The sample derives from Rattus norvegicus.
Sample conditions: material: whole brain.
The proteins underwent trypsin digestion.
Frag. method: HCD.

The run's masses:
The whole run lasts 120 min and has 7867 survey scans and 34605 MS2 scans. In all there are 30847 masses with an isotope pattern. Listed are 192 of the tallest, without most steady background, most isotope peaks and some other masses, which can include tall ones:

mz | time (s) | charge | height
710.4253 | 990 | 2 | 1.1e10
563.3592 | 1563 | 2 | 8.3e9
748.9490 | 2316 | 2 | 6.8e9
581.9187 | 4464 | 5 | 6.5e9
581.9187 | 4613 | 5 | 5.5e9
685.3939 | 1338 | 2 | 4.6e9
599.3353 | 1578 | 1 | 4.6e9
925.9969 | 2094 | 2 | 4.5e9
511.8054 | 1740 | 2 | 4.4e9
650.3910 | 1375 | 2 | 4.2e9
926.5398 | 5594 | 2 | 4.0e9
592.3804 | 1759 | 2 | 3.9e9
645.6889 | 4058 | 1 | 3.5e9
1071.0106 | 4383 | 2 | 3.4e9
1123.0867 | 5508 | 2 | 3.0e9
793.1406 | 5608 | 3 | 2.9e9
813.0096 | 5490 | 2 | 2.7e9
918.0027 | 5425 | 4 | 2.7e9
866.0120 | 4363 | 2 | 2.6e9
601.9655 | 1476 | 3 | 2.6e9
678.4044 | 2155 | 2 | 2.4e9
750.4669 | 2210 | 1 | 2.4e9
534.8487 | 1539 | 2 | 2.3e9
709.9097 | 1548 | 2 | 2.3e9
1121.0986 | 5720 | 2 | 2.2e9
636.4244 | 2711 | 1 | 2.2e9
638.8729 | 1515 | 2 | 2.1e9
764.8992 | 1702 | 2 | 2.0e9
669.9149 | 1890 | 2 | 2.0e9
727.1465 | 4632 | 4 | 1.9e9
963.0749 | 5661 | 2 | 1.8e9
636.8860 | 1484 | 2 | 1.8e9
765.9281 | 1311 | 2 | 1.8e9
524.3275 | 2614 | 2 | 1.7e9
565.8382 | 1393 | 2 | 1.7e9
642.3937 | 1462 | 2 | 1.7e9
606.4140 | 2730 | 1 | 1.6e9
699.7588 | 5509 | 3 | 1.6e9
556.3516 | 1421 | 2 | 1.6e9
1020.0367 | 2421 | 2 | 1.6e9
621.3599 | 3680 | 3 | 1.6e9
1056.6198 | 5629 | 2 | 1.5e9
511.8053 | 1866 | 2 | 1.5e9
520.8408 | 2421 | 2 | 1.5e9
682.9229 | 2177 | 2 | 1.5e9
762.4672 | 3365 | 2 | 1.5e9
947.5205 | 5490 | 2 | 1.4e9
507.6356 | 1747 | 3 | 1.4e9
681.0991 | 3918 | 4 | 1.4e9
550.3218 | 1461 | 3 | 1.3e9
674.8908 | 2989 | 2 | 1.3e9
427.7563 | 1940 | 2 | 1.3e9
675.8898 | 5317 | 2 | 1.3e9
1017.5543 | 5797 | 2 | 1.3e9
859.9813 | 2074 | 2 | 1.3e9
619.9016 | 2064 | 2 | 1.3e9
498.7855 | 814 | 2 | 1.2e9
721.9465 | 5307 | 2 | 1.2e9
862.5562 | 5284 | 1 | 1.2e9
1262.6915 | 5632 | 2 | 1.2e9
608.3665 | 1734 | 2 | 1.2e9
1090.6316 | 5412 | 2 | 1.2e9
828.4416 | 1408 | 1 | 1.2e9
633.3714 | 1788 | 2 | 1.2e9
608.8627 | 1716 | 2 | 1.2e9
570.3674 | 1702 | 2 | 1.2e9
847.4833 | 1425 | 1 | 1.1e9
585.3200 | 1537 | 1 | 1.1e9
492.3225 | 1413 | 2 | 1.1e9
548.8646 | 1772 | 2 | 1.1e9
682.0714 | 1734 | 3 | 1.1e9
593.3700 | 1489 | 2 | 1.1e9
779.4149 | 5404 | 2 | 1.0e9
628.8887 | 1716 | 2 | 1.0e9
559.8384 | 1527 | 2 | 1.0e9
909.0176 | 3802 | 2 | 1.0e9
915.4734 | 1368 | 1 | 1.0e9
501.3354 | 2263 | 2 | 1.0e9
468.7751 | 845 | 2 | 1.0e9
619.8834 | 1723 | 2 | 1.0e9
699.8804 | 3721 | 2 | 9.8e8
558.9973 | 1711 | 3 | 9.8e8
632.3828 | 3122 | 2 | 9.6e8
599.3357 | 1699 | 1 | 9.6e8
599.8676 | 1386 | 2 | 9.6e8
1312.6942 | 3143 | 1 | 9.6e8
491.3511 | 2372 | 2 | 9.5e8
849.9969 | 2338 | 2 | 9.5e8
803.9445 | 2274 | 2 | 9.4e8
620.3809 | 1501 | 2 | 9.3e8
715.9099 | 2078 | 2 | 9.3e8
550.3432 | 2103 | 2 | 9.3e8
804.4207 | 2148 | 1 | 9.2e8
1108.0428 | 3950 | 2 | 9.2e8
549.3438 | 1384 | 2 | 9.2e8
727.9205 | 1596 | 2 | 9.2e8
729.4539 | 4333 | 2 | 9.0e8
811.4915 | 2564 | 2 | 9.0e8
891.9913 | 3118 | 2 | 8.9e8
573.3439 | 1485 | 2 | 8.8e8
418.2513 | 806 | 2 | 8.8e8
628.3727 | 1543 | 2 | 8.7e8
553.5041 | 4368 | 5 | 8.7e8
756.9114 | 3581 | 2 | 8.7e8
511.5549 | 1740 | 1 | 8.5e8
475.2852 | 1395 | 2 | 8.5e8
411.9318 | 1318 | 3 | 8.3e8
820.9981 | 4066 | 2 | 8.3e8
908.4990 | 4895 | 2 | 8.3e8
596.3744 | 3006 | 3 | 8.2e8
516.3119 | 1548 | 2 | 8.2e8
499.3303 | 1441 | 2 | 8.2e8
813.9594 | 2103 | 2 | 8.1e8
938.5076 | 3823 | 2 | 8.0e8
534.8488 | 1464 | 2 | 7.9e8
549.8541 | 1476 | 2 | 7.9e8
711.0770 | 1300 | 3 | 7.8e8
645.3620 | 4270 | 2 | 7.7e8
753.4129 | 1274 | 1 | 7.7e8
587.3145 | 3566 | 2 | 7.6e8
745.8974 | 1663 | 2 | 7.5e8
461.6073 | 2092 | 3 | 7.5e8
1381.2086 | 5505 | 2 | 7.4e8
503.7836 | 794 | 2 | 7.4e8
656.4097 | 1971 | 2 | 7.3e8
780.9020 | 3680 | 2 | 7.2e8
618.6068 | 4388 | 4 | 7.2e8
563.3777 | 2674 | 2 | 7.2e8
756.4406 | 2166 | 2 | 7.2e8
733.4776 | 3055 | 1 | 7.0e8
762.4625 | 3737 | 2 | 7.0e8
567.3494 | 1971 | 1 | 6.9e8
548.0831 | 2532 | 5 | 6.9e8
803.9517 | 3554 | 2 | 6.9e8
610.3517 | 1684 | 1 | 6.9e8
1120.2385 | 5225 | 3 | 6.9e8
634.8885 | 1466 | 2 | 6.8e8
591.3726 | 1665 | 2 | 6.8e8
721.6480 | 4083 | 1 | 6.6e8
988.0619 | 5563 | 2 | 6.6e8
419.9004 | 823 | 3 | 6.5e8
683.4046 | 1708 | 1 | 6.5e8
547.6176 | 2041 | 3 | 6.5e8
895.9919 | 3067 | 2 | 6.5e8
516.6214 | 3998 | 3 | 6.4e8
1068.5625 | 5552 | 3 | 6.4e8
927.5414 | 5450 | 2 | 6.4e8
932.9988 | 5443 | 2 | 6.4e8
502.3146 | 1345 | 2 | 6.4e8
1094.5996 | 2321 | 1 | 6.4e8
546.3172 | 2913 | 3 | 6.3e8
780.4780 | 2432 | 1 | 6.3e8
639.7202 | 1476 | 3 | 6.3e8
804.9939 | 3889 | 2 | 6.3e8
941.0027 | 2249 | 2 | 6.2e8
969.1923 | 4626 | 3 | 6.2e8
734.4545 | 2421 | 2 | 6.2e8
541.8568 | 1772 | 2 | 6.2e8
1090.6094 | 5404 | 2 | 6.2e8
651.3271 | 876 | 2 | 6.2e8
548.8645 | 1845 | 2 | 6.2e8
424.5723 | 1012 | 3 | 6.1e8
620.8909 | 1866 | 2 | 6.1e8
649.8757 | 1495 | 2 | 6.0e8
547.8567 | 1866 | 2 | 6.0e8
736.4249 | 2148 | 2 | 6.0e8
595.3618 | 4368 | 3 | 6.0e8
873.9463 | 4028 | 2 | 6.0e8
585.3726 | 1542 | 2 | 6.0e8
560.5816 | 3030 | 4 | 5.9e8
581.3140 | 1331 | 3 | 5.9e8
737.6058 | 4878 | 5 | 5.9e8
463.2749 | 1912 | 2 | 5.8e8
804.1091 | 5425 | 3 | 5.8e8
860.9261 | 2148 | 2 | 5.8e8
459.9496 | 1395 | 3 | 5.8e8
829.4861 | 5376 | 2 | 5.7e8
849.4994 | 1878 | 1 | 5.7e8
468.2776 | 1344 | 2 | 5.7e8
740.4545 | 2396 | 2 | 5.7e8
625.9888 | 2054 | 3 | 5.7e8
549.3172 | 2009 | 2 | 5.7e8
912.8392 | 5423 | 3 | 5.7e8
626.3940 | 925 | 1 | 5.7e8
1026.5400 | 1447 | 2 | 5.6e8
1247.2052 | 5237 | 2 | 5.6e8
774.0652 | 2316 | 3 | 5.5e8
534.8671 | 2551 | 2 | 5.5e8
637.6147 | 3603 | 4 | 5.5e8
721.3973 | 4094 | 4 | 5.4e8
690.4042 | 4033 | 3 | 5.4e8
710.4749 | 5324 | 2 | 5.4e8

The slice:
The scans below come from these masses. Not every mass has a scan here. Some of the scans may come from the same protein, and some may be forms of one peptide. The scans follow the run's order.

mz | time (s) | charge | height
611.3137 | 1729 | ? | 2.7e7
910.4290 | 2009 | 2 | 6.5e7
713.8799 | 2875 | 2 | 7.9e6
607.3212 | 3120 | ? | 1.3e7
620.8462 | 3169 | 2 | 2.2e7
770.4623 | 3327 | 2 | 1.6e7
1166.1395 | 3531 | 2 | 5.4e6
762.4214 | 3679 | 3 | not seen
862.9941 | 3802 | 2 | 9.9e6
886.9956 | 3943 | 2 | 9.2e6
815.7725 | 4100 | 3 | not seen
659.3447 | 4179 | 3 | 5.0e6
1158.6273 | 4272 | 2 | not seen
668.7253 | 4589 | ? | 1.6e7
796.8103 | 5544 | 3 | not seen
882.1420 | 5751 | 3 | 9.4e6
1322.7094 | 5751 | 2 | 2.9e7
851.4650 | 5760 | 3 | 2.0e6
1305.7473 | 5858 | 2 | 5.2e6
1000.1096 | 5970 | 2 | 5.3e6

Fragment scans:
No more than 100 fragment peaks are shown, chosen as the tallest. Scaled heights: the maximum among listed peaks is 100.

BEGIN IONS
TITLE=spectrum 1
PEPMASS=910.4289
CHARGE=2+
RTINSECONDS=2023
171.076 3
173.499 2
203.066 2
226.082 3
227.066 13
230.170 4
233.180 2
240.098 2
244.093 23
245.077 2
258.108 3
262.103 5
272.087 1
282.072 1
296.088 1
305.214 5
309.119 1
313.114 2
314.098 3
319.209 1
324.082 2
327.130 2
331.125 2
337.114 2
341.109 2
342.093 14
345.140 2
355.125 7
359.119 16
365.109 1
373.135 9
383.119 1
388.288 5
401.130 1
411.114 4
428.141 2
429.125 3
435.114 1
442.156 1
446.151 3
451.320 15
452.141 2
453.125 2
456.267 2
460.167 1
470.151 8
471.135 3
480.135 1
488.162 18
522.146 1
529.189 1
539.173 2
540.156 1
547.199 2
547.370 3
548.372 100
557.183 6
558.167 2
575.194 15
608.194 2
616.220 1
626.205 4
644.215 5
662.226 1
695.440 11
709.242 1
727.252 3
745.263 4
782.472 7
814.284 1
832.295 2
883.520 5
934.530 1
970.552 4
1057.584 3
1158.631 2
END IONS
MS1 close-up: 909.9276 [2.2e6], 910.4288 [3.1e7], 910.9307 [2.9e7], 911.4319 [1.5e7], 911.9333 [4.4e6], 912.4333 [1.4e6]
First choice: [Acetyl]-SDQDSSTSSTSFPK[TMTpro] (0.99)
Source protein: ATP-dependent 6-phosphofructokinase, platelet type (Pfkp, P47860)
Annotated peaks:
- y2, 548.372
- int(DQ), 244.093
- b4, 488.162
- int(DQD), 359.119
- b5, 575.194
- y1, 451.320
- b2-H2O, 227.066
- y3, 695.440
- b3, 373.135
- b4-H2O, 470.151
- y4, 782.472
- b3-H2O, 355.125
- b5-H2O, 557.183
- b6-H2O, 644.215
- y5, 883.520
- tag ion, 305.214
- y6, 970.552
- b7-H2O, 745.263
- b4-NH3, 471.135
- y7, 1057.584
- int(DQDS), 446.151
- int(QDS), 331.125
- a3, 345.140
- b5-NH3, 558.167
- b2, 245.077
- int(QDS-H2O), 313.114
- b8-H2O, 832.295
- int(DS), 203.066
- a5, 547.199
- y8, 1158.631
- b6, 662.226
- a4, 460.167

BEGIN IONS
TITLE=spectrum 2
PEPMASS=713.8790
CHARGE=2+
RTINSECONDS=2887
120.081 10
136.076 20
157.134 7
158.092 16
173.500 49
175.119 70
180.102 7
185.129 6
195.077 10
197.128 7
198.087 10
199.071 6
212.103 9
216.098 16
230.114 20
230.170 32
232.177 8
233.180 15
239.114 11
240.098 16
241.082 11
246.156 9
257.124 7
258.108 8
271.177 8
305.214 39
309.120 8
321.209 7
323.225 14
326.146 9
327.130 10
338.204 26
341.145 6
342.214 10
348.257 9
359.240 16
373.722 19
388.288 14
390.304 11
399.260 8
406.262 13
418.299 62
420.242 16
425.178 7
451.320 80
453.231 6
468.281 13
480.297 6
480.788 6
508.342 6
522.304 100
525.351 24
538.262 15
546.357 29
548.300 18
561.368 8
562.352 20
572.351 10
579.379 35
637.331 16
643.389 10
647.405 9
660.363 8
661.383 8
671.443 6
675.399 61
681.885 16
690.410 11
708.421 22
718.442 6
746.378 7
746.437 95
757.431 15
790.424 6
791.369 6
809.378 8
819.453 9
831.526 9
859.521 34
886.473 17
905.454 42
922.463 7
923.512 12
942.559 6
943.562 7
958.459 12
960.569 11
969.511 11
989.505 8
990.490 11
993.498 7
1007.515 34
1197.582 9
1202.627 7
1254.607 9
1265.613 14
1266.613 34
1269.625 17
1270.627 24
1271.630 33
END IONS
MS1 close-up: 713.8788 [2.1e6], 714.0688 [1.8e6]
First choice: [TMTpro]-DQIEDYALR (0.99)
Source protein: Methionine synthase (Mtr, Q9Z2Q4)
Annotated peaks:
- y4, 522.304
- y1, 175.119
- b5, 905.454
- tag ion, 305.214
- y8, 1007.515
- imm Y, 136.076
- b2, 548.300
- y5, 637.331
- y3, 359.240
- b1, 420.242
- y1-NH3, 158.092
- y8-NH3, 990.490
- y3-NH3, 342.214
- b3, 661.383
- y2-NH3, 271.177
- y8-H2O, 989.505
- b4, 790.424
Likely co-fragmented peptide: [TMTpro]-IQEALTQQSQEQK[TMTpro] (3+, m/z 713.73): y1 451.320, b2 546.357, y2 579.379, b3 675.399, y3 708.421, b4 746.437, b5 859.521, y5 923.512, b6 960.569

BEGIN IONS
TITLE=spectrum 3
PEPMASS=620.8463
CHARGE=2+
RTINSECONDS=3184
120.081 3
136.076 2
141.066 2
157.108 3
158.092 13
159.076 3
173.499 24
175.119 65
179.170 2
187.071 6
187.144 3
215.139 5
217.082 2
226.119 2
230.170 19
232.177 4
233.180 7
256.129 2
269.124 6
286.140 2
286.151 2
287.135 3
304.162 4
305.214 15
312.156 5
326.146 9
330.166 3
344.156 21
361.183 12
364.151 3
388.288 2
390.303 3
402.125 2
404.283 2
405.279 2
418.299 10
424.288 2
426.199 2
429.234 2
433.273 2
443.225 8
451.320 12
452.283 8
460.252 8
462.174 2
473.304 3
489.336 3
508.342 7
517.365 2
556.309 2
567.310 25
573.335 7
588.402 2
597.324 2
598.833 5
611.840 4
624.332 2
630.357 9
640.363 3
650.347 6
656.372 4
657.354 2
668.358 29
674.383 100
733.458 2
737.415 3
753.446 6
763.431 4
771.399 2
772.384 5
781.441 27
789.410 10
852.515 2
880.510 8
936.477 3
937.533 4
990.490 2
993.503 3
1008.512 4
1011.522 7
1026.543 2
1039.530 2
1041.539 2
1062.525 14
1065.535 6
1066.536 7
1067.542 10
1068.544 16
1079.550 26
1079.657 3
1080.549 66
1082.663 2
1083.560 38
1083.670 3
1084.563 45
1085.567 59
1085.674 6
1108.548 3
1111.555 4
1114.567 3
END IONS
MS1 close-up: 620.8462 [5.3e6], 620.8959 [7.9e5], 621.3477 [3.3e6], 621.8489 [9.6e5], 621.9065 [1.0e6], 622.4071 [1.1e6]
First choice: [TMTpro]-FDTLVGER (0.99)
Source protein: ATP-dependent translocase ABCB1 (Abcb1, P43245)
Annotated peaks:
- y6, 674.383
- y1, 175.119
- b3, 668.358
- b4, 781.441
- b2, 567.310
- y3-NH3, 344.156
- tag ion, 305.214
- y1-NH3, 158.092
- y3, 361.183
- y7, 789.410
- y4-NH3, 443.225
- y4, 460.252
- b1, 452.283
- b5, 880.510
- y5, 573.335
- b3-H2O, 650.347
- int(GE), 187.071
- a4, 753.446
- y7-NH3, 772.384
- int(DTL-H2O), 312.156
- int(TL), 215.139
- y6-H2O, 656.372
- y2, 304.162
- b4-H2O, 763.431
- b6, 937.533
- precursor-H2O²⁺, 611.840
- int(DTL), 330.166
- int(TL-CO), 187.144
- a3, 640.363
- y2-NH3, 287.135
- int(GE-CO), 159.076
- imm F, 120.081
- y1-H2O, 157.108
- int(DTLV), 429.234
- a1, 424.288
- y6-NH3, 657.354
- a5, 852.515
- int(VGE), 286.140
- y7-H2O, 771.399
- int(DT), 217.082
- y5-NH3, 556.309
- y2-H2O, 286.151

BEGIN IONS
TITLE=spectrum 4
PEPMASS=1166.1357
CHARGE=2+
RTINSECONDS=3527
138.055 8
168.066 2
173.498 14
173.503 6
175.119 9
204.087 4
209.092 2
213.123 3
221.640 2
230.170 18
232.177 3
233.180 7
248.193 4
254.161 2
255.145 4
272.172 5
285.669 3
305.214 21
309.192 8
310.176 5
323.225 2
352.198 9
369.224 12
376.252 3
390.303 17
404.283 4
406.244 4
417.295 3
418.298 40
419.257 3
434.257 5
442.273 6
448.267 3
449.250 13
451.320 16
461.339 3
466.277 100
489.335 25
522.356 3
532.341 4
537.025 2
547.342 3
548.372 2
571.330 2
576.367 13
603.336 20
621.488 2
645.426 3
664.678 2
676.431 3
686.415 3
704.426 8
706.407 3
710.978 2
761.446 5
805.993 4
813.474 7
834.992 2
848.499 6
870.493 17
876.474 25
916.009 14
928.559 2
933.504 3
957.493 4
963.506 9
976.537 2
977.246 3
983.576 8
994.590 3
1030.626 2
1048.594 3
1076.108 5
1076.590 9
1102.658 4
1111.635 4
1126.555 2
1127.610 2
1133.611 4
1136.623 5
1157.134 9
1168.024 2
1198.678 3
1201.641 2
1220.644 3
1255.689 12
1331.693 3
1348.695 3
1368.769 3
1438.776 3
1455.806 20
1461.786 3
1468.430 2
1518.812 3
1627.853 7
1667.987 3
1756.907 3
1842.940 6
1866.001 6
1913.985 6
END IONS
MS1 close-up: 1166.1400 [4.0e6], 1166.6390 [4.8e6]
First choice: [TMTpro]-LASQGDSIGSQLGPIHPPPR (0.99)
Source protein: Far upstream element-binding protein 2 (Khsrp, Q99PF5)
Annotated peaks:
- y4, 466.277
- b1, 418.298
- b2, 489.335
- b6, 876.474
- tag ion, 305.214
- y5, 603.336
- y14, 1455.806
- a1, 390.303
- y8, 870.493
- b3, 576.367
- y4-NH3, 449.250
- y12, 1255.689
- y3, 369.224
- precursor-H2O²⁺, 1157.134
- y3-NH3, 352.198
- b8, 1076.590
- y1, 175.119
- b7, 963.506
- b4, 704.426
- y9, 983.576
- y7, 813.474
- y16, 1627.853
- y18, 1842.940
- y19, 1913.985
- b16, 1866.001
- y2, 272.172
- b5, 761.446
- y10, 1111.635
- y2-NH3, 255.145
- b9, 1133.611
- y19²⁺, 957.493
- b4-H2O, 686.415
- y4-H2O, 448.267
- y13, 1368.769
- b11, 1348.695
- b13, 1518.812
- b12, 1461.786
- a4, 676.431
- y14-NH3, 1438.776
- b16²⁺, 933.504
- y11, 1198.678
- a8, 1048.594
- a2, 461.339
- b10, 1220.644
- a3, 548.372
- y2-H2O, 254.161

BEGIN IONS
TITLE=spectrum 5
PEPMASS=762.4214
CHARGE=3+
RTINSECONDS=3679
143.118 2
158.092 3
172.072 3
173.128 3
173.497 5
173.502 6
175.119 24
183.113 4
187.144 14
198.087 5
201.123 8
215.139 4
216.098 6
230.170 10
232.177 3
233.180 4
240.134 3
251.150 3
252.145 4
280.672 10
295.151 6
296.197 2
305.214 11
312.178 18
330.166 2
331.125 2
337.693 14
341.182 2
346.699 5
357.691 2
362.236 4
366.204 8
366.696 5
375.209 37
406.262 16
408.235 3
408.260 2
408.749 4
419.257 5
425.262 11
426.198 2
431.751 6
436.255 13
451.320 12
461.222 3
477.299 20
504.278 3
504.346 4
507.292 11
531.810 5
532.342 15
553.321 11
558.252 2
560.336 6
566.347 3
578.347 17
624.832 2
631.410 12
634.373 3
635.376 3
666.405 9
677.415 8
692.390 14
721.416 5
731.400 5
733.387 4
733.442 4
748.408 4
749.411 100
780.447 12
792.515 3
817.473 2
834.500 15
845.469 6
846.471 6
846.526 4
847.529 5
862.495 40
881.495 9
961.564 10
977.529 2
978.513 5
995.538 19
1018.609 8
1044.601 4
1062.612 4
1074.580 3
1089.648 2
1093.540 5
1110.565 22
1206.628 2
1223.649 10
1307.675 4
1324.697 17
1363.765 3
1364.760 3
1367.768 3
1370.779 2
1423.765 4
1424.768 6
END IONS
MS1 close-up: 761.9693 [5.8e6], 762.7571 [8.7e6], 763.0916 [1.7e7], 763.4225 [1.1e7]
First choice: [TMTpro]-TATNGLVTLDNTNLQIHR (0.99)
Source protein: HECT domain E3 ubiquitin protein ligase 4 (Hectd4, A0A8I5ZZM0)
Annotated peaks:
- b5, 749.411
- b6, 862.495
- y1, 175.119
- y9, 1110.565
- b2, 477.299
- y8, 995.538
- y2, 312.178
- y11, 1324.697
- b3, 578.347
- b1, 406.262
- a6, 834.500
- int(TL-CO), 187.144
- b4, 692.390
- y6, 780.447
- tag ion, 305.214
- y4, 553.321
- y3, 425.262
- y10, 1223.649
- b7, 961.564
- y7, 881.495
- y5, 666.405
- int(VT), 201.123
- y12 M+1, 1424.768
- int(TN), 216.098
- b3-H2O, 560.336
- b6-NH3 M+1, 846.471
- b6-NH3, 845.469
- y2-NH3, 295.151
- y8-NH3, 978.513
- y9-NH3, 1093.540
- b5-H2O, 731.400
- int(TN-H2O), 198.087
- a5, 721.416
- int(VT-H2O), 183.113
- y12, 1423.765
- b8-H2O, 1044.601
- b8, 1062.612
- y11-NH3, 1307.675
- int(TL), 215.139
- int(NG), 172.072
- int(IH), 251.150
- y1-NH3, 158.092
- int(VT-CO), 173.128
- y3-NH3, 408.235
- y10-NH3, 1206.628
- int(TLD), 330.166
- int(DNT), 331.125
- y8-H2O, 977.529

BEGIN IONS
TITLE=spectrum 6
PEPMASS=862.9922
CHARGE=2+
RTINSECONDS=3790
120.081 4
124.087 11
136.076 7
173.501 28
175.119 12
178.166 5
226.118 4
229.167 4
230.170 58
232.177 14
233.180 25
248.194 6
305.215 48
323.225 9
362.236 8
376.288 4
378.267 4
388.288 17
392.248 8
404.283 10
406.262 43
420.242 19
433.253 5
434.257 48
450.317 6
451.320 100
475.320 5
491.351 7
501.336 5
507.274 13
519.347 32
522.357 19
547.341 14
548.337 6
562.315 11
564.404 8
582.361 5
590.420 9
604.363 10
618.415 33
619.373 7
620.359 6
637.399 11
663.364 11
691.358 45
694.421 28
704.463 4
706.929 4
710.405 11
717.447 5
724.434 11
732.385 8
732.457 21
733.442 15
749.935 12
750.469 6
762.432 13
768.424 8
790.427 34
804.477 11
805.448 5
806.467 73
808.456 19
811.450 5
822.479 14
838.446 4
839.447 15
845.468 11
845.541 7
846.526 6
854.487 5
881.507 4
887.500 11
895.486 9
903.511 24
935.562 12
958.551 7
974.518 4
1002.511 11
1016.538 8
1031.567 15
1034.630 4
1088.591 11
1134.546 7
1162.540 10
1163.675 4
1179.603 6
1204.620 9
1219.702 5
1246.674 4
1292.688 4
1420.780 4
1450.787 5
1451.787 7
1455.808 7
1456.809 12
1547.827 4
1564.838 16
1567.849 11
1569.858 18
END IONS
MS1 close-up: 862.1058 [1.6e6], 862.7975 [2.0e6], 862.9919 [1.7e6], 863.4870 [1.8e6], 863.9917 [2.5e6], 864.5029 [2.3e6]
First choice: [TMTpro]-EQEVLQGWK[TMTpro] (0.99)
Source protein: Spectrin, beta, non-erythrocytic 4 (Sptbn4, A0A0G2K677)
Annotated peaks:
- y1, 451.320
- tag ion, 305.215
- b1, 434.257
- b3, 691.358
- a1, 406.262
- b4, 790.427
- y3, 694.421
- b5, 903.511
- b6, 1031.567
- y4, 822.479
- a4, 762.432
- y5, 935.562
- b7, 1088.591
- a3, 663.364
- y2, 637.399
- b2, 562.315
- y4-NH3, 805.448
- precursor-NH3²⁺, 854.487
- y7, 1163.675
- y6, 1034.630

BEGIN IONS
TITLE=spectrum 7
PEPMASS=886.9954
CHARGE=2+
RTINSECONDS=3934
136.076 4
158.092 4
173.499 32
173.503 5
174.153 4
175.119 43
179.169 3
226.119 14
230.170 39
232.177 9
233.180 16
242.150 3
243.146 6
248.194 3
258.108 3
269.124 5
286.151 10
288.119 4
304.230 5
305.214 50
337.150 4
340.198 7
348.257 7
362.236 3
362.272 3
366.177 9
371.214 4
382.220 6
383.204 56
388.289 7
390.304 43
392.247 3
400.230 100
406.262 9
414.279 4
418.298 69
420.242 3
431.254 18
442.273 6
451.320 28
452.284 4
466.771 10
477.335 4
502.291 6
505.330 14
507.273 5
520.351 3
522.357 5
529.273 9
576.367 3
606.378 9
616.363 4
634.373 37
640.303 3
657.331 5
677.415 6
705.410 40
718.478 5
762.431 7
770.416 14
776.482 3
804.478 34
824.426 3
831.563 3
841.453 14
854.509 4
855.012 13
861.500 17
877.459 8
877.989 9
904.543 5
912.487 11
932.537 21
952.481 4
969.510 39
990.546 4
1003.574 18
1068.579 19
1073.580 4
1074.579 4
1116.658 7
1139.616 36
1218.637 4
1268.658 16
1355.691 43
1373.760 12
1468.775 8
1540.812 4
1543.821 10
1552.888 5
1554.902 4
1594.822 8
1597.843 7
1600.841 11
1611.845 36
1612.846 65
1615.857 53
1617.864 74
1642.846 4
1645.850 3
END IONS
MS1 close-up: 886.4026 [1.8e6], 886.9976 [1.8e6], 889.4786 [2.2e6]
First choice: [TMTpro]-LSEAVGAALQEPQR (0.99)
Source protein: Vesicular acetylcholine transporter (Slc18a3, Q62666)
Annotated peaks:
- y3, 400.230
- b1, 418.298
- y3-NH3, 383.204
- tag ion, 305.214
- y1, 175.119
- y13, 1355.691
- a1, 390.304
- b4, 705.410
- y9, 969.510
- b3, 634.373
- y11, 1139.616
- b5, 804.478
- b7, 932.537
- y10, 1068.579
- b8, 1003.574
- b6, 861.500
- y12, 1268.658
- b2, 505.330
- int(PQ), 226.119
- y7, 841.453
- y6, 770.416
- b11, 1373.760
- y8, 912.487
- y2-NH3, 286.151
- precursor-H2O²⁺, 877.989
- a3, 606.378
- y4, 529.273
- b9, 1116.658
- a4, 677.415
- y3-H2O, 382.220
- y5, 657.331
- a7, 904.543
- a2, 477.335
- b3-H2O, 616.363
- y1-NH3, 158.092
- int(SEA), 288.119
- y9-NH3, 952.481
- a5, 776.482
- int(LQ), 242.150
- int(QE), 258.108
- y5-NH3, 640.303
- y7-NH3, 824.426

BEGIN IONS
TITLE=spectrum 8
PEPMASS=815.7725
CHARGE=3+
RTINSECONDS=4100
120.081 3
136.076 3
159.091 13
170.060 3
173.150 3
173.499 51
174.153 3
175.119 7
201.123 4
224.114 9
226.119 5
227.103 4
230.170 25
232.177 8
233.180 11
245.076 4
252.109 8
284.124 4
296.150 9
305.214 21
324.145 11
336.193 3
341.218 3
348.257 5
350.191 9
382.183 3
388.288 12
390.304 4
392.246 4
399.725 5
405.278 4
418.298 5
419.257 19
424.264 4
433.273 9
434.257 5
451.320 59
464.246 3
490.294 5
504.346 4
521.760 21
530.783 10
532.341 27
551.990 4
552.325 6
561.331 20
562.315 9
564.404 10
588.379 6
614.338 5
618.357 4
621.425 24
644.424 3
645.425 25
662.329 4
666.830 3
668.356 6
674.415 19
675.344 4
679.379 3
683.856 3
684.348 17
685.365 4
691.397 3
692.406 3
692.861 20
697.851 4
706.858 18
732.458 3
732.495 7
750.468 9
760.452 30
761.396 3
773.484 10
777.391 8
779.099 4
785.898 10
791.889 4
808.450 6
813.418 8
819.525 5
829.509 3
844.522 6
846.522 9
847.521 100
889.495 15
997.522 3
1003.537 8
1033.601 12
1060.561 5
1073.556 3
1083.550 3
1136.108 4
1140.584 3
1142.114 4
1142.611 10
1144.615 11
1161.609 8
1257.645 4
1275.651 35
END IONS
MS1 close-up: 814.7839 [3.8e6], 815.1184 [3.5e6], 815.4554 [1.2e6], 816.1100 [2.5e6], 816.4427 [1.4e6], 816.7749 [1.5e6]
First choice: [TMTpro]-NLIDENGTNHWPEGLK[TMTpro] (0.99)
Source protein: Ran-binding protein 6 (Ranbp6, D4A634)
Annotated peaks:
- y5, 847.521
- y1, 451.320
- b9, 1275.651
- b4, 760.452
- b2, 532.341
- b3, 645.425
- y3, 621.425
- tag ion, 305.214
- b1, 419.257
- b10²⁺, 706.858
- b5, 889.495
- imm W, 159.091
- y6, 1033.601
- int(HW), 324.145
- y2, 564.404
- int(HW-CO), 296.150
- int(NH-CO), 224.114
- y4, 750.468
- b8, 1161.609
- b6, 1003.537
- int(NH), 252.109
- b7, 1060.561
- int(DE), 245.076
- y5²⁺, 424.264
- a2, 504.346
- int(PEG), 284.124
- b9-H2O, 1257.645
- b10-H2O²⁺, 697.851
- int(PE), 227.103
- y4-H2O, 732.458
- y5-H2O, 829.509

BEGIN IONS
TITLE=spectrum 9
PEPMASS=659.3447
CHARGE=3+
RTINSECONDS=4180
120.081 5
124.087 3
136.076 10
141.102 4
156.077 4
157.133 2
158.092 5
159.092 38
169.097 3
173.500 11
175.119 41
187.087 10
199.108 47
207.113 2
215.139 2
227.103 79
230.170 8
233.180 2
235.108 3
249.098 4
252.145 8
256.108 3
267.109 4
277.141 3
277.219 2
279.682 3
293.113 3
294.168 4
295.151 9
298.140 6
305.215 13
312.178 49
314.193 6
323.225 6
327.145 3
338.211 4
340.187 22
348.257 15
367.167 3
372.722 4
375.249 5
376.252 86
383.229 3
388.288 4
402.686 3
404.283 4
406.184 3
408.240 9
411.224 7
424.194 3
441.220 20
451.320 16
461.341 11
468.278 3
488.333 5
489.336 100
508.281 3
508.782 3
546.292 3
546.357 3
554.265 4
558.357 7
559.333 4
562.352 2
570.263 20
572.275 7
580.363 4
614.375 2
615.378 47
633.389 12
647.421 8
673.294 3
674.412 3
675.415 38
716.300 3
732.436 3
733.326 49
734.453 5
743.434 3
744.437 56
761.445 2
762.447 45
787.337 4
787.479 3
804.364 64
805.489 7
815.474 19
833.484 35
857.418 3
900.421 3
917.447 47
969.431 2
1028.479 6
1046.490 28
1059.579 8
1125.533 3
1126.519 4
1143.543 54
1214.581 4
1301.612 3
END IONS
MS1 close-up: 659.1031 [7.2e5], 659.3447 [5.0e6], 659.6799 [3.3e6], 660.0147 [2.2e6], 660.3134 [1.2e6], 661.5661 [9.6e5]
First choice: [TMTpro]-AIWSAPELAYEEHR (0.99)
Source protein: Xaa-Arg dipeptidase (Pm20d2, D4AAB5)
Annotated peaks:
- b2, 489.336
- b1, 376.252
- int(PE), 227.103
- y6, 804.364
- b4-H2O, 744.437
- y9, 1143.543
- y2, 312.178
- y5, 733.326
- y7, 917.447
- int(PE-CO), 199.108
- b4, 762.447
- y1, 175.119
- imm W, 159.092
- b3, 675.415
- b5, 833.484
- y8, 1046.490
- int(PEL), 340.187
- y4, 570.263
- y3, 441.220
- b5-H2O, 815.474
- a1, 348.257
- tag ion, 305.215
- a2, 461.341
- imm Y, 136.076
- y2-NH3, 295.151
- a3, 647.421
- b7, 1059.579
- y9²⁺, 572.275
- int(APEL), 411.224
- a5, 805.489
- int(APE), 298.140
- y8-H2O, 1028.479
- y1-NH3, 158.092
- a4, 734.453
- y2-H2O, 294.168
- y9-NH3, 1126.519
- int(EH-H2O), 249.098
- y10, 1214.581
- int(EH), 267.109
- y6-NH3, 787.337
- int(AP-CO), 141.102
- y11, 1301.612
- int(AP), 169.097
- y7-NH3, 900.421
- int(YE), 293.113
- y5-NH3, 716.300
- y9-H2O, 1125.533
- int(AY), 235.108
- y5²⁺, 367.167
- y6²⁺, 402.686
- y3-NH3, 424.194
- int(AY-CO), 207.113

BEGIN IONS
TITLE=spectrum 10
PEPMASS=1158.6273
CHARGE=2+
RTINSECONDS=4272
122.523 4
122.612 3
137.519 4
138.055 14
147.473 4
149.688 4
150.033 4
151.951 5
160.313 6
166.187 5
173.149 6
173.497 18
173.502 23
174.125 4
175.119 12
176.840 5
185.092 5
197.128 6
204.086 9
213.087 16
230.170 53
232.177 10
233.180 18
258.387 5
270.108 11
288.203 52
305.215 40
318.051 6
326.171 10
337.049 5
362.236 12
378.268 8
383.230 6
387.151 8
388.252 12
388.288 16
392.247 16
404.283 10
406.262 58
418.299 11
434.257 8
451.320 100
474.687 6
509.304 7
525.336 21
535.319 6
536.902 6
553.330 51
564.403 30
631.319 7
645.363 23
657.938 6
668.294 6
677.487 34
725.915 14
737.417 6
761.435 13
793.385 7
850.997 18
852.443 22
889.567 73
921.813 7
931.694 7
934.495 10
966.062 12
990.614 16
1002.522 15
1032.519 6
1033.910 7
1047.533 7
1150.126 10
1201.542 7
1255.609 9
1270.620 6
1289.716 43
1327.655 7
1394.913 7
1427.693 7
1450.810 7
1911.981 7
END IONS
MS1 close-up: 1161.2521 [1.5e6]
First choice: [TMTpro]-TFPSDSSTQATPDLLK[TMTpro] (0.99)
Source protein: Similar to KIAA1749 protein (Predicted), isoform CRA_a (Cgnl1, A6KEQ6)
Annotated peaks:
- y1, 451.320
- y5, 889.567
- b1, 406.262
- b2, 553.330
- tag ion, 305.215
- y3, 677.487
- y2, 564.403
- b5, 852.443
- a2, 525.336
- y6, 990.614
- int(PDL), 326.171
- precursor-NH3²⁺, 1150.126
- b9, 1255.609
- int(PSDS), 387.151
- a1, 378.268
- b11, 1427.693
- b4, 737.417
- b2-H2O, 535.319

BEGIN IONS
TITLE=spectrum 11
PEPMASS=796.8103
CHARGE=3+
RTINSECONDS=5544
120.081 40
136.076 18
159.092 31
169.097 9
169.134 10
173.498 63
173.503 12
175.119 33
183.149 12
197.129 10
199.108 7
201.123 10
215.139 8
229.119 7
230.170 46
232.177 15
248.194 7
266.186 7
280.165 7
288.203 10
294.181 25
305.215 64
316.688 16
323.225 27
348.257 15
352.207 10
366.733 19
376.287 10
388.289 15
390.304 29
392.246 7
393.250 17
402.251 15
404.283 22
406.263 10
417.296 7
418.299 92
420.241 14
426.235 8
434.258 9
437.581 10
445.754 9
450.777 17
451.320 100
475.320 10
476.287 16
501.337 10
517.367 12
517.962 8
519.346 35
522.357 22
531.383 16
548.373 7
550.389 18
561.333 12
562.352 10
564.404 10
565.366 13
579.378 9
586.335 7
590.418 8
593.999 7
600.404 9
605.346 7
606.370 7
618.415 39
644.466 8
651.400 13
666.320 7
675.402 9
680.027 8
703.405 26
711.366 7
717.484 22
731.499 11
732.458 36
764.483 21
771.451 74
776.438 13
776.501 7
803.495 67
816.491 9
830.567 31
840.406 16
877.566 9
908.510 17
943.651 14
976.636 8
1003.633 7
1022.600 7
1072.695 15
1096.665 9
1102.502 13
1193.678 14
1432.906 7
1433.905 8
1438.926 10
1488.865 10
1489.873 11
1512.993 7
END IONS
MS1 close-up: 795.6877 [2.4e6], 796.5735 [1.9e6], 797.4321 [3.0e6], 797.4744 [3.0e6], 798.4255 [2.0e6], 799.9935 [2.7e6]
First choice: [TMTpro]-LTVNAPPVVTALHPAPAFLR (0.99)
Source protein: Kin of IRRE-like protein 2 (Kirrel2, D4A934)
Annotated peaks:
- b1, 418.299
- y7, 771.451
- b5, 803.495
- tag ion, 305.215
- imm F, 120.081
- b3, 618.415
- b4, 732.458
- b2, 519.346
- y1, 175.119
- a1, 390.304
- int(PPV), 294.181
- y8, 908.510
- int(PPVV), 393.250
- y11, 1193.678
- y14 M+1, 1489.873
- y14, 1488.865
- b2-H2O, 501.337
- y2, 288.203
- b3-H2O, 600.404
- b8, 1096.665
- a3, 590.418
- y5-NH3, 586.335

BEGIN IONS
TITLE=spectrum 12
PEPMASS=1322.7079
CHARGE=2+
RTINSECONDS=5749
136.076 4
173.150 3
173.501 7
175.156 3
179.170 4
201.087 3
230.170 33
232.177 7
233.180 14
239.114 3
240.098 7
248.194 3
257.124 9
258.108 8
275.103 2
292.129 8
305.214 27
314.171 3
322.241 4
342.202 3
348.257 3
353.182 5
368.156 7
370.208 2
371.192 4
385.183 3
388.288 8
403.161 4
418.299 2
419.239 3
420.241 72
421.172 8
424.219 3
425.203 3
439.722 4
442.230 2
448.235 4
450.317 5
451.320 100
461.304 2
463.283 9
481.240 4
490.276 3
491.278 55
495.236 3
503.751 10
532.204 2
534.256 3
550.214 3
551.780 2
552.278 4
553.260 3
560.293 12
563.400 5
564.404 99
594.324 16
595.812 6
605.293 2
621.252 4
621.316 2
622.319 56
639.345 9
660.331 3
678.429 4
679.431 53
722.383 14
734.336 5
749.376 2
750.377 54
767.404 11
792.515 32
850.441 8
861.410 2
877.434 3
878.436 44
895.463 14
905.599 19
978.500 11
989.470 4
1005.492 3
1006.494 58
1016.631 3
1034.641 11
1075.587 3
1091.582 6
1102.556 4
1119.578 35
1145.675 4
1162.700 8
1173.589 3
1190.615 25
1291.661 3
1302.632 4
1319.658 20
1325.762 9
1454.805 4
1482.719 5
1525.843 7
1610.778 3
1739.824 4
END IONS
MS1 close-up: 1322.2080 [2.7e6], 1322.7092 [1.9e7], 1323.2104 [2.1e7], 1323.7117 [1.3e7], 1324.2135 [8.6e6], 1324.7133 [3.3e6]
First choice: [TMTpro]-DAMQQQLAEYQELLDIK[TMTpro] (0.99)
Source protein: Lamin B2 (Lmnb2, D3ZLC1)
Annotated peaks:
- y1, 451.320
- y2, 564.404
- b1, 420.241
- b6, 1006.494
- b3, 622.319
- b2, 491.278
- b4, 750.377
- y3, 679.431
- b5, 878.436
- b7, 1119.578
- y4, 792.515
- tag ion, 305.214
- b8, 1190.615
- b9, 1319.658
- y5, 905.599
- a3, 594.324
- a4, 722.383
- a6, 978.500
- y6, 1034.641
- a2, 463.283
- int(QQ), 257.124
- y8, 1325.762
- int(EYQ), 421.172
- int(QE), 258.108
- a5, 850.441
- int(YQ), 292.129
- y7, 1162.700
- y10, 1525.843
- int(QE-H2O), 240.098
- a7, 1091.582
- b10, 1482.719
- int(QEL-H2O), 353.182
- y9, 1454.805
- b6-NH3, 989.470
- y7-NH3, 1145.675
- int(EYQ-H2O), 403.161
- imm Y, 136.076
- b9-NH3, 1302.632
- b7-NH3, 1102.556
- int(QEL), 371.192
- b12, 1739.824
- int(QQQ), 385.183
- int(AE), 201.087
- int(LLD), 342.202
- a9, 1291.661
- int(EYQE), 550.214
- int(LAE), 314.171
- int(YQEL), 534.256
- b11, 1610.778
- y6-H2O, 1016.631
- b8-NH3, 1173.589
- int(QQL), 370.208
- b5-NH3, 861.410
- int(QLAE), 442.230

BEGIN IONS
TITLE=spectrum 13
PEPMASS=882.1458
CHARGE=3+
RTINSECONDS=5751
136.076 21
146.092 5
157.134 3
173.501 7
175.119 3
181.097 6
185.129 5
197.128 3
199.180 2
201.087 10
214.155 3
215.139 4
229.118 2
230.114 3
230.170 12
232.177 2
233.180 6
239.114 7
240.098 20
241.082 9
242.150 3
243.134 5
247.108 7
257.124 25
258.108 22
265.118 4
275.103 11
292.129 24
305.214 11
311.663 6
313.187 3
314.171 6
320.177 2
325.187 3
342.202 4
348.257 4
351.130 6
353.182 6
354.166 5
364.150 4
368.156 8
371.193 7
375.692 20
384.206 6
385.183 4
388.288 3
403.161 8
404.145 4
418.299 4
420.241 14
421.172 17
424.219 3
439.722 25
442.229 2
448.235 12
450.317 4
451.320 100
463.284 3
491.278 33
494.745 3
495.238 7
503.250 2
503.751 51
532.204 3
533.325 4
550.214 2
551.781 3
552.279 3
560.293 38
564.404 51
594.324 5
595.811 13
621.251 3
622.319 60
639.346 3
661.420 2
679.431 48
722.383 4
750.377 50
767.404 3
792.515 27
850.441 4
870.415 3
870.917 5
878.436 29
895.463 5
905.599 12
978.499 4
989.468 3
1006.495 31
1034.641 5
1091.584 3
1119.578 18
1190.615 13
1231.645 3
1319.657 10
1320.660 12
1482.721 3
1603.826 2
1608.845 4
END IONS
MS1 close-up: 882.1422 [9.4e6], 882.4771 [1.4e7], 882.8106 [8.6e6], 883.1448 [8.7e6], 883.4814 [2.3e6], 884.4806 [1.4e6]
The same neutral mass as scan 12, in a different charge state and at about the same time. Recurring here: scan 12's b9, b10, y1, y2, y3, y4, y5 and y6.
First choice: [TMTpro]-DAMQQQLAEYQELLDIK[TMTpro] (0.99)
Source protein: Lamin B2 (Lmnb2, D3ZLC1)
Annotated peaks:
- y1, 451.320
- b3, 622.319
- y2, 564.404
- b4, 750.377
- y3, 679.431
- b2, 491.278
- b6, 1006.495
- b5, 878.436
- y4, 792.515
- int(QQ), 257.124
- int(YQ), 292.129
- int(QE), 258.108
- imm Y, 136.076
- int(QE-H2O), 240.098
- b7, 1119.578
- int(EYQ), 421.172
- b1, 420.241
- b8, 1190.615
- b9 M+1, 1320.660
- y5, 905.599
- tag ion, 305.214
- b9, 1319.657
- int(AE), 201.087
- int(EYQ-H2O), 403.161
- int(QEL), 371.193
- int(LAE), 314.171
- int(QEL-H2O), 353.182
- a3, 594.324
- int(LA), 185.129
- y6, 1034.641
- int(EL), 243.134
- a4, 722.383
- a5, 850.441
- int(LLD), 342.202
- int(QQQ), 385.183
- int(AEY), 364.150
- a6, 978.499
- int(EL-CO), 215.139
- b6-NH3, 989.468
- int(QL), 242.150
- int(QE-CO), 230.114
- int(QL-CO), 214.155
- int(QLA), 313.187
- int(LA-CO), 157.134
- a7, 1091.584
- b10, 1482.721
- a2, 463.284
- y3-H2O, 661.420
- int(LD), 229.118
- int(QLAE), 442.229
- int(EYQE), 550.214

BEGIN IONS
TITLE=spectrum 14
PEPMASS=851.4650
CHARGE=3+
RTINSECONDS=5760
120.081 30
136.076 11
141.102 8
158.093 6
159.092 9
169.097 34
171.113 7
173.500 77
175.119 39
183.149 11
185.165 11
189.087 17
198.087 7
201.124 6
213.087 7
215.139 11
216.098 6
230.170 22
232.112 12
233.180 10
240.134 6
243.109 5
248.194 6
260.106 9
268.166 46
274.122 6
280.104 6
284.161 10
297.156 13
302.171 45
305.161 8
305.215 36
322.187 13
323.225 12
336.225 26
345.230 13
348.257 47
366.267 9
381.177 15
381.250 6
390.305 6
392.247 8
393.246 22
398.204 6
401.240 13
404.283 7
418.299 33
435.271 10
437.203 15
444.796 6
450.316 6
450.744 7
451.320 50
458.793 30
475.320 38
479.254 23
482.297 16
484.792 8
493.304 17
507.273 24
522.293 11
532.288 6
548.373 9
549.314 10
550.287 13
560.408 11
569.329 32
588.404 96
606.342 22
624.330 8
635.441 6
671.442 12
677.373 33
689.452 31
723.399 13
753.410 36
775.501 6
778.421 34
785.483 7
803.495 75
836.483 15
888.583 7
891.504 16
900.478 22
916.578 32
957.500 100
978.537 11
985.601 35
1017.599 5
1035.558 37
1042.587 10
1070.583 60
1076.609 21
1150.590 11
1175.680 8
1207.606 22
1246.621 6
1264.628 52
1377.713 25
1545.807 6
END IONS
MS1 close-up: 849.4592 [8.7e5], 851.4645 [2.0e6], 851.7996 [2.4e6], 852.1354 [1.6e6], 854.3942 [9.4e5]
First choice: [TMTpro]-LGITNLC[Carbamidomethyl]VIGGDGSLTGANLFR (0.99)
Source protein: ATP-dependent 6-phosphofructokinase, platelet type (Pfkp, P47860)
Annotated peaks:
- b3, 588.404
- b5, 803.495
- y13, 1264.628
- int(SLT), 302.171
- y1, 175.119
- b2, 475.320
- y10, 1035.558
- tag ion, 305.215
- y7, 778.421
- b1, 418.299
- y6, 677.373
- b6, 916.578
- b4, 689.452
- imm F, 120.081
- y14, 1377.713
- y12, 1207.606
- b7, 1076.609
- y8, 891.504
- y2, 322.187
- b4-H2O, 671.442
- y9, 978.537
- a3, 560.408
- y11, 1150.590
- y3, 435.271
- y4, 549.314
- int(SLT-H2O), 284.161
- b8, 1175.680
- y2-NH3, 305.161
- a6, 888.583
- b5-H2O, 785.483
- y4-NH3, 532.288
- a1, 390.305
- a5, 775.501
- y1-NH3, 158.093
- y13-H2O, 1246.621
- int(GAN), 243.109

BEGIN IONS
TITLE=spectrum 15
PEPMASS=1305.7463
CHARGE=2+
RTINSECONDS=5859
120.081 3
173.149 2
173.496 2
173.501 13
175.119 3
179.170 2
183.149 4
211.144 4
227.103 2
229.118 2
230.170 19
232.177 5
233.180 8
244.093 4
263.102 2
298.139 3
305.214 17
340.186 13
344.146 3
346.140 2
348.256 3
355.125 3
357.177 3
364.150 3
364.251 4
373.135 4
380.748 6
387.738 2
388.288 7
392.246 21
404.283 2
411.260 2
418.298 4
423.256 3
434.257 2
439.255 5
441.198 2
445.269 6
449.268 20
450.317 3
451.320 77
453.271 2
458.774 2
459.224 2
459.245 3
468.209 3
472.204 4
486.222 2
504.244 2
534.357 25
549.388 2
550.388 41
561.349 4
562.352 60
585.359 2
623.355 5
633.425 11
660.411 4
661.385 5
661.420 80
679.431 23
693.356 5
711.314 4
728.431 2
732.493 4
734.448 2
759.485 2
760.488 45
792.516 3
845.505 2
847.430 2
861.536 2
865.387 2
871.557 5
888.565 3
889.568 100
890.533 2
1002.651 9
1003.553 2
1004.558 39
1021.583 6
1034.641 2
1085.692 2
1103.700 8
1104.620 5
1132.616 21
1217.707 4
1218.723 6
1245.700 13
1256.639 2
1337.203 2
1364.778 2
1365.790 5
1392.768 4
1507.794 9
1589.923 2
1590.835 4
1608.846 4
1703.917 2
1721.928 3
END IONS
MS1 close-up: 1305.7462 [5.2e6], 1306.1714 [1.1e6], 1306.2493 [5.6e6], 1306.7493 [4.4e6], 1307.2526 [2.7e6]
First choice: [TMTpro]-SGLVVEDQLFDTLPLEVK[TMTpro] (0.99)
Source protein: Volume-regulated anion channel subunit LRRC8D (Lrrc8d, Q5U308)
Annotated peaks:
- y5, 889.568
- b4, 661.420
- y1, 451.320
- b3, 562.352
- b5, 760.488
- y2, 550.388
- b7, 1004.558
- a3, 534.357
- y3, 679.431
- b8, 1132.616
- b1, 392.246
- b2, 449.268
- tag ion, 305.214
- b9, 1245.700
- int(PLE), 340.186
- a4, 633.425
- y6, 1002.651
- b11, 1507.794
- y7, 1103.700
- y8, 1218.723
- y9, 1365.790
- y5-H2O, 871.557
- int(PLEV), 439.255
- a8, 1104.620
- b12-H2O, 1590.835
- int(LP-CO), 183.149
- int(LP), 211.144
- a9, 1217.707
- a1, 364.251
- int(DQ), 244.093
- a5, 732.493
- int(VEDQ), 472.204
- b12, 1608.846
- b10, 1392.768
- int(EDQ), 373.135
- int(EDQ-H2O), 355.125
- b13, 1721.928
- int(DQL), 357.177
- imm F, 120.081
- int(FDT), 364.150
- int(VED), 344.146
- y4, 792.516
- int(FDT-H2O), 346.140
- b13-H2O, 1703.917
- int(VE), 229.118
- int(DQLF), 504.244
- y7-H2O, 1085.692
- int(FD), 263.102
- y11-NH3, 1589.923
- int(LPLE), 453.271
- int(EDQL), 486.222
- a10, 1364.778

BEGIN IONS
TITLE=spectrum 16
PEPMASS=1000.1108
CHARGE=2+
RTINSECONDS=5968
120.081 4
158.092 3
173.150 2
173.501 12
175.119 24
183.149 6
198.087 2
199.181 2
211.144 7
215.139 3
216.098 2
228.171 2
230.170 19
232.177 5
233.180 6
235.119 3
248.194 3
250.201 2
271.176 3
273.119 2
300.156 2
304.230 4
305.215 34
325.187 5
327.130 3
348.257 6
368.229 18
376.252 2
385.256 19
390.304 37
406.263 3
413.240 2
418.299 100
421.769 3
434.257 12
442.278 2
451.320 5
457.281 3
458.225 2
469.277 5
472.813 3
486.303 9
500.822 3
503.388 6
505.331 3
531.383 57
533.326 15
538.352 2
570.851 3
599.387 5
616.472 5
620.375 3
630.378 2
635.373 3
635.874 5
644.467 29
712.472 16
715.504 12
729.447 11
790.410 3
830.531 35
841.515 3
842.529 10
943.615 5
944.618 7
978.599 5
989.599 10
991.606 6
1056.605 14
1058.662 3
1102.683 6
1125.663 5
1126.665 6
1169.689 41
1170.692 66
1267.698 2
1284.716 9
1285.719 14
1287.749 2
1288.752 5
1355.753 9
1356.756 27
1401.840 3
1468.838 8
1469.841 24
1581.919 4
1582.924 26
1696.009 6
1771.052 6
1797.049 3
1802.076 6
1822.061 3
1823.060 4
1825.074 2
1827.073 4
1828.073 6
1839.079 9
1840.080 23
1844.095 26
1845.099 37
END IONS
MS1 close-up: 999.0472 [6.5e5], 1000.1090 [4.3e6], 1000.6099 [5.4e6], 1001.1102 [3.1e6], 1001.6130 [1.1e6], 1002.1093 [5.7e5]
First choice: [TMTpro]-LLLADLGGTELLTPLR (0.99)
Source protein: von Willebrand factor A domain-containing protein 5A (Vwa5al1, D4A1U8)
Annotated peaks:
- b1, 418.299
- b2, 531.383
- y11, 1169.689
- a1, 390.304
- b5, 830.531
- tag ion, 305.215
- b3, 644.467
- y1, 175.119
- y3, 385.256
- y3-NH3, 368.229
- y6, 712.472
- y10, 1056.605
- y12 M+1, 1285.719
- b4, 715.504
- y12, 1284.716
- y13, 1355.753
- y4, 486.303
- y14, 1468.838
- int(PL), 211.144
- a2, 503.388
- int(PL-CO), 183.149
- precursor-NH3²⁺, 991.606
- b6, 943.615
- y4-NH3, 469.277
- y5, 599.387
- a3, 616.472
- y15, 1581.919
- y2-NH3, 271.176
- y1-NH3, 158.092
- y7, 841.515
- int(LT), 215.139
- int(LLAD), 413.240
- b10, 1287.749
- int(GGT-H2O), 198.087
- y12-NH3, 1267.698
- int(LAD), 300.156
- int(GGT), 216.098

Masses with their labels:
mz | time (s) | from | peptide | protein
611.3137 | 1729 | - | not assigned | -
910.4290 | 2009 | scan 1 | [Acetyl]-SDQDSSTSSTSFPK[TMTpro] | Pfkp
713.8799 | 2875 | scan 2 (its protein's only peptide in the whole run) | [TMTpro]-DQIEDYALR | Mtr (rests on one peptide)
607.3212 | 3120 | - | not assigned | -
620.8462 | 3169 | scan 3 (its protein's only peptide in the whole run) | [TMTpro]-FDTLVGER | Abcb1 (rests on one peptide)
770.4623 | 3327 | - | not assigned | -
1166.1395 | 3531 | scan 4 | [TMTpro]-LASQGDSIGSQLGPIHPPPR | Khsrp
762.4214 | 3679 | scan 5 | [TMTpro]-TATNGLVTLDNTNLQIHR | Hectd4
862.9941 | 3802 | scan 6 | [TMTpro]-EQEVLQGWK[TMTpro] | Sptbn4
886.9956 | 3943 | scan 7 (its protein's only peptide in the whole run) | [TMTpro]-LSEAVGAALQEPQR | Slc18a3 (rests on one peptide)
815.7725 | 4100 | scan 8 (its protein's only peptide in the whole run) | [TMTpro]-NLIDENGTNHWPEGLK[TMTpro] | Ranbp6 (rests on one peptide)
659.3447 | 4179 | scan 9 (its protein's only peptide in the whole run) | [TMTpro]-AIWSAPELAYEEHR | Pm20d2 (rests on one peptide)
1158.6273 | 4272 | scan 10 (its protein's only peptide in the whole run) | [TMTpro]-TFPSDSSTQATPDLLK[TMTpro] | Cgnl1 (rests on one peptide)
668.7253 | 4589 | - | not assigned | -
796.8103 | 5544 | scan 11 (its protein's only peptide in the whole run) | [TMTpro]-LTVNAPPVVTALHPAPAFLR | Kirrel2 (rests on one peptide)
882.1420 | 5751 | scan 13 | [TMTpro]-DAMQQQLAEYQELLDIK[TMTpro] | Lmnb2
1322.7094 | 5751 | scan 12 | [TMTpro]-DAMQQQLAEYQELLDIK[TMTpro] | Lmnb2
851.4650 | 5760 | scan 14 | [TMTpro]-LGITNLC[Carbamidomethyl]VIGGDGSLTGANLFR | Pfkp
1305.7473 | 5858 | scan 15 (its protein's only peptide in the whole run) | [TMTpro]-SGLVVEDQLFDTLPLEVK[TMTpro] | Lrrc8d (rests on one peptide)
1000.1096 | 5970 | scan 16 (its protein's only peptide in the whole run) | [TMTpro]-LLLADLGGTELLTPLR | Vwa5al1 (rests on one peptide)

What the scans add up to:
- Scans 1 and 14: 2 peptides of ATP-dependent 6-phosphofructokinase, platelet type (Pfkp, P47860). These scans cover residues 2-15 and 117-138 of its 788 residues.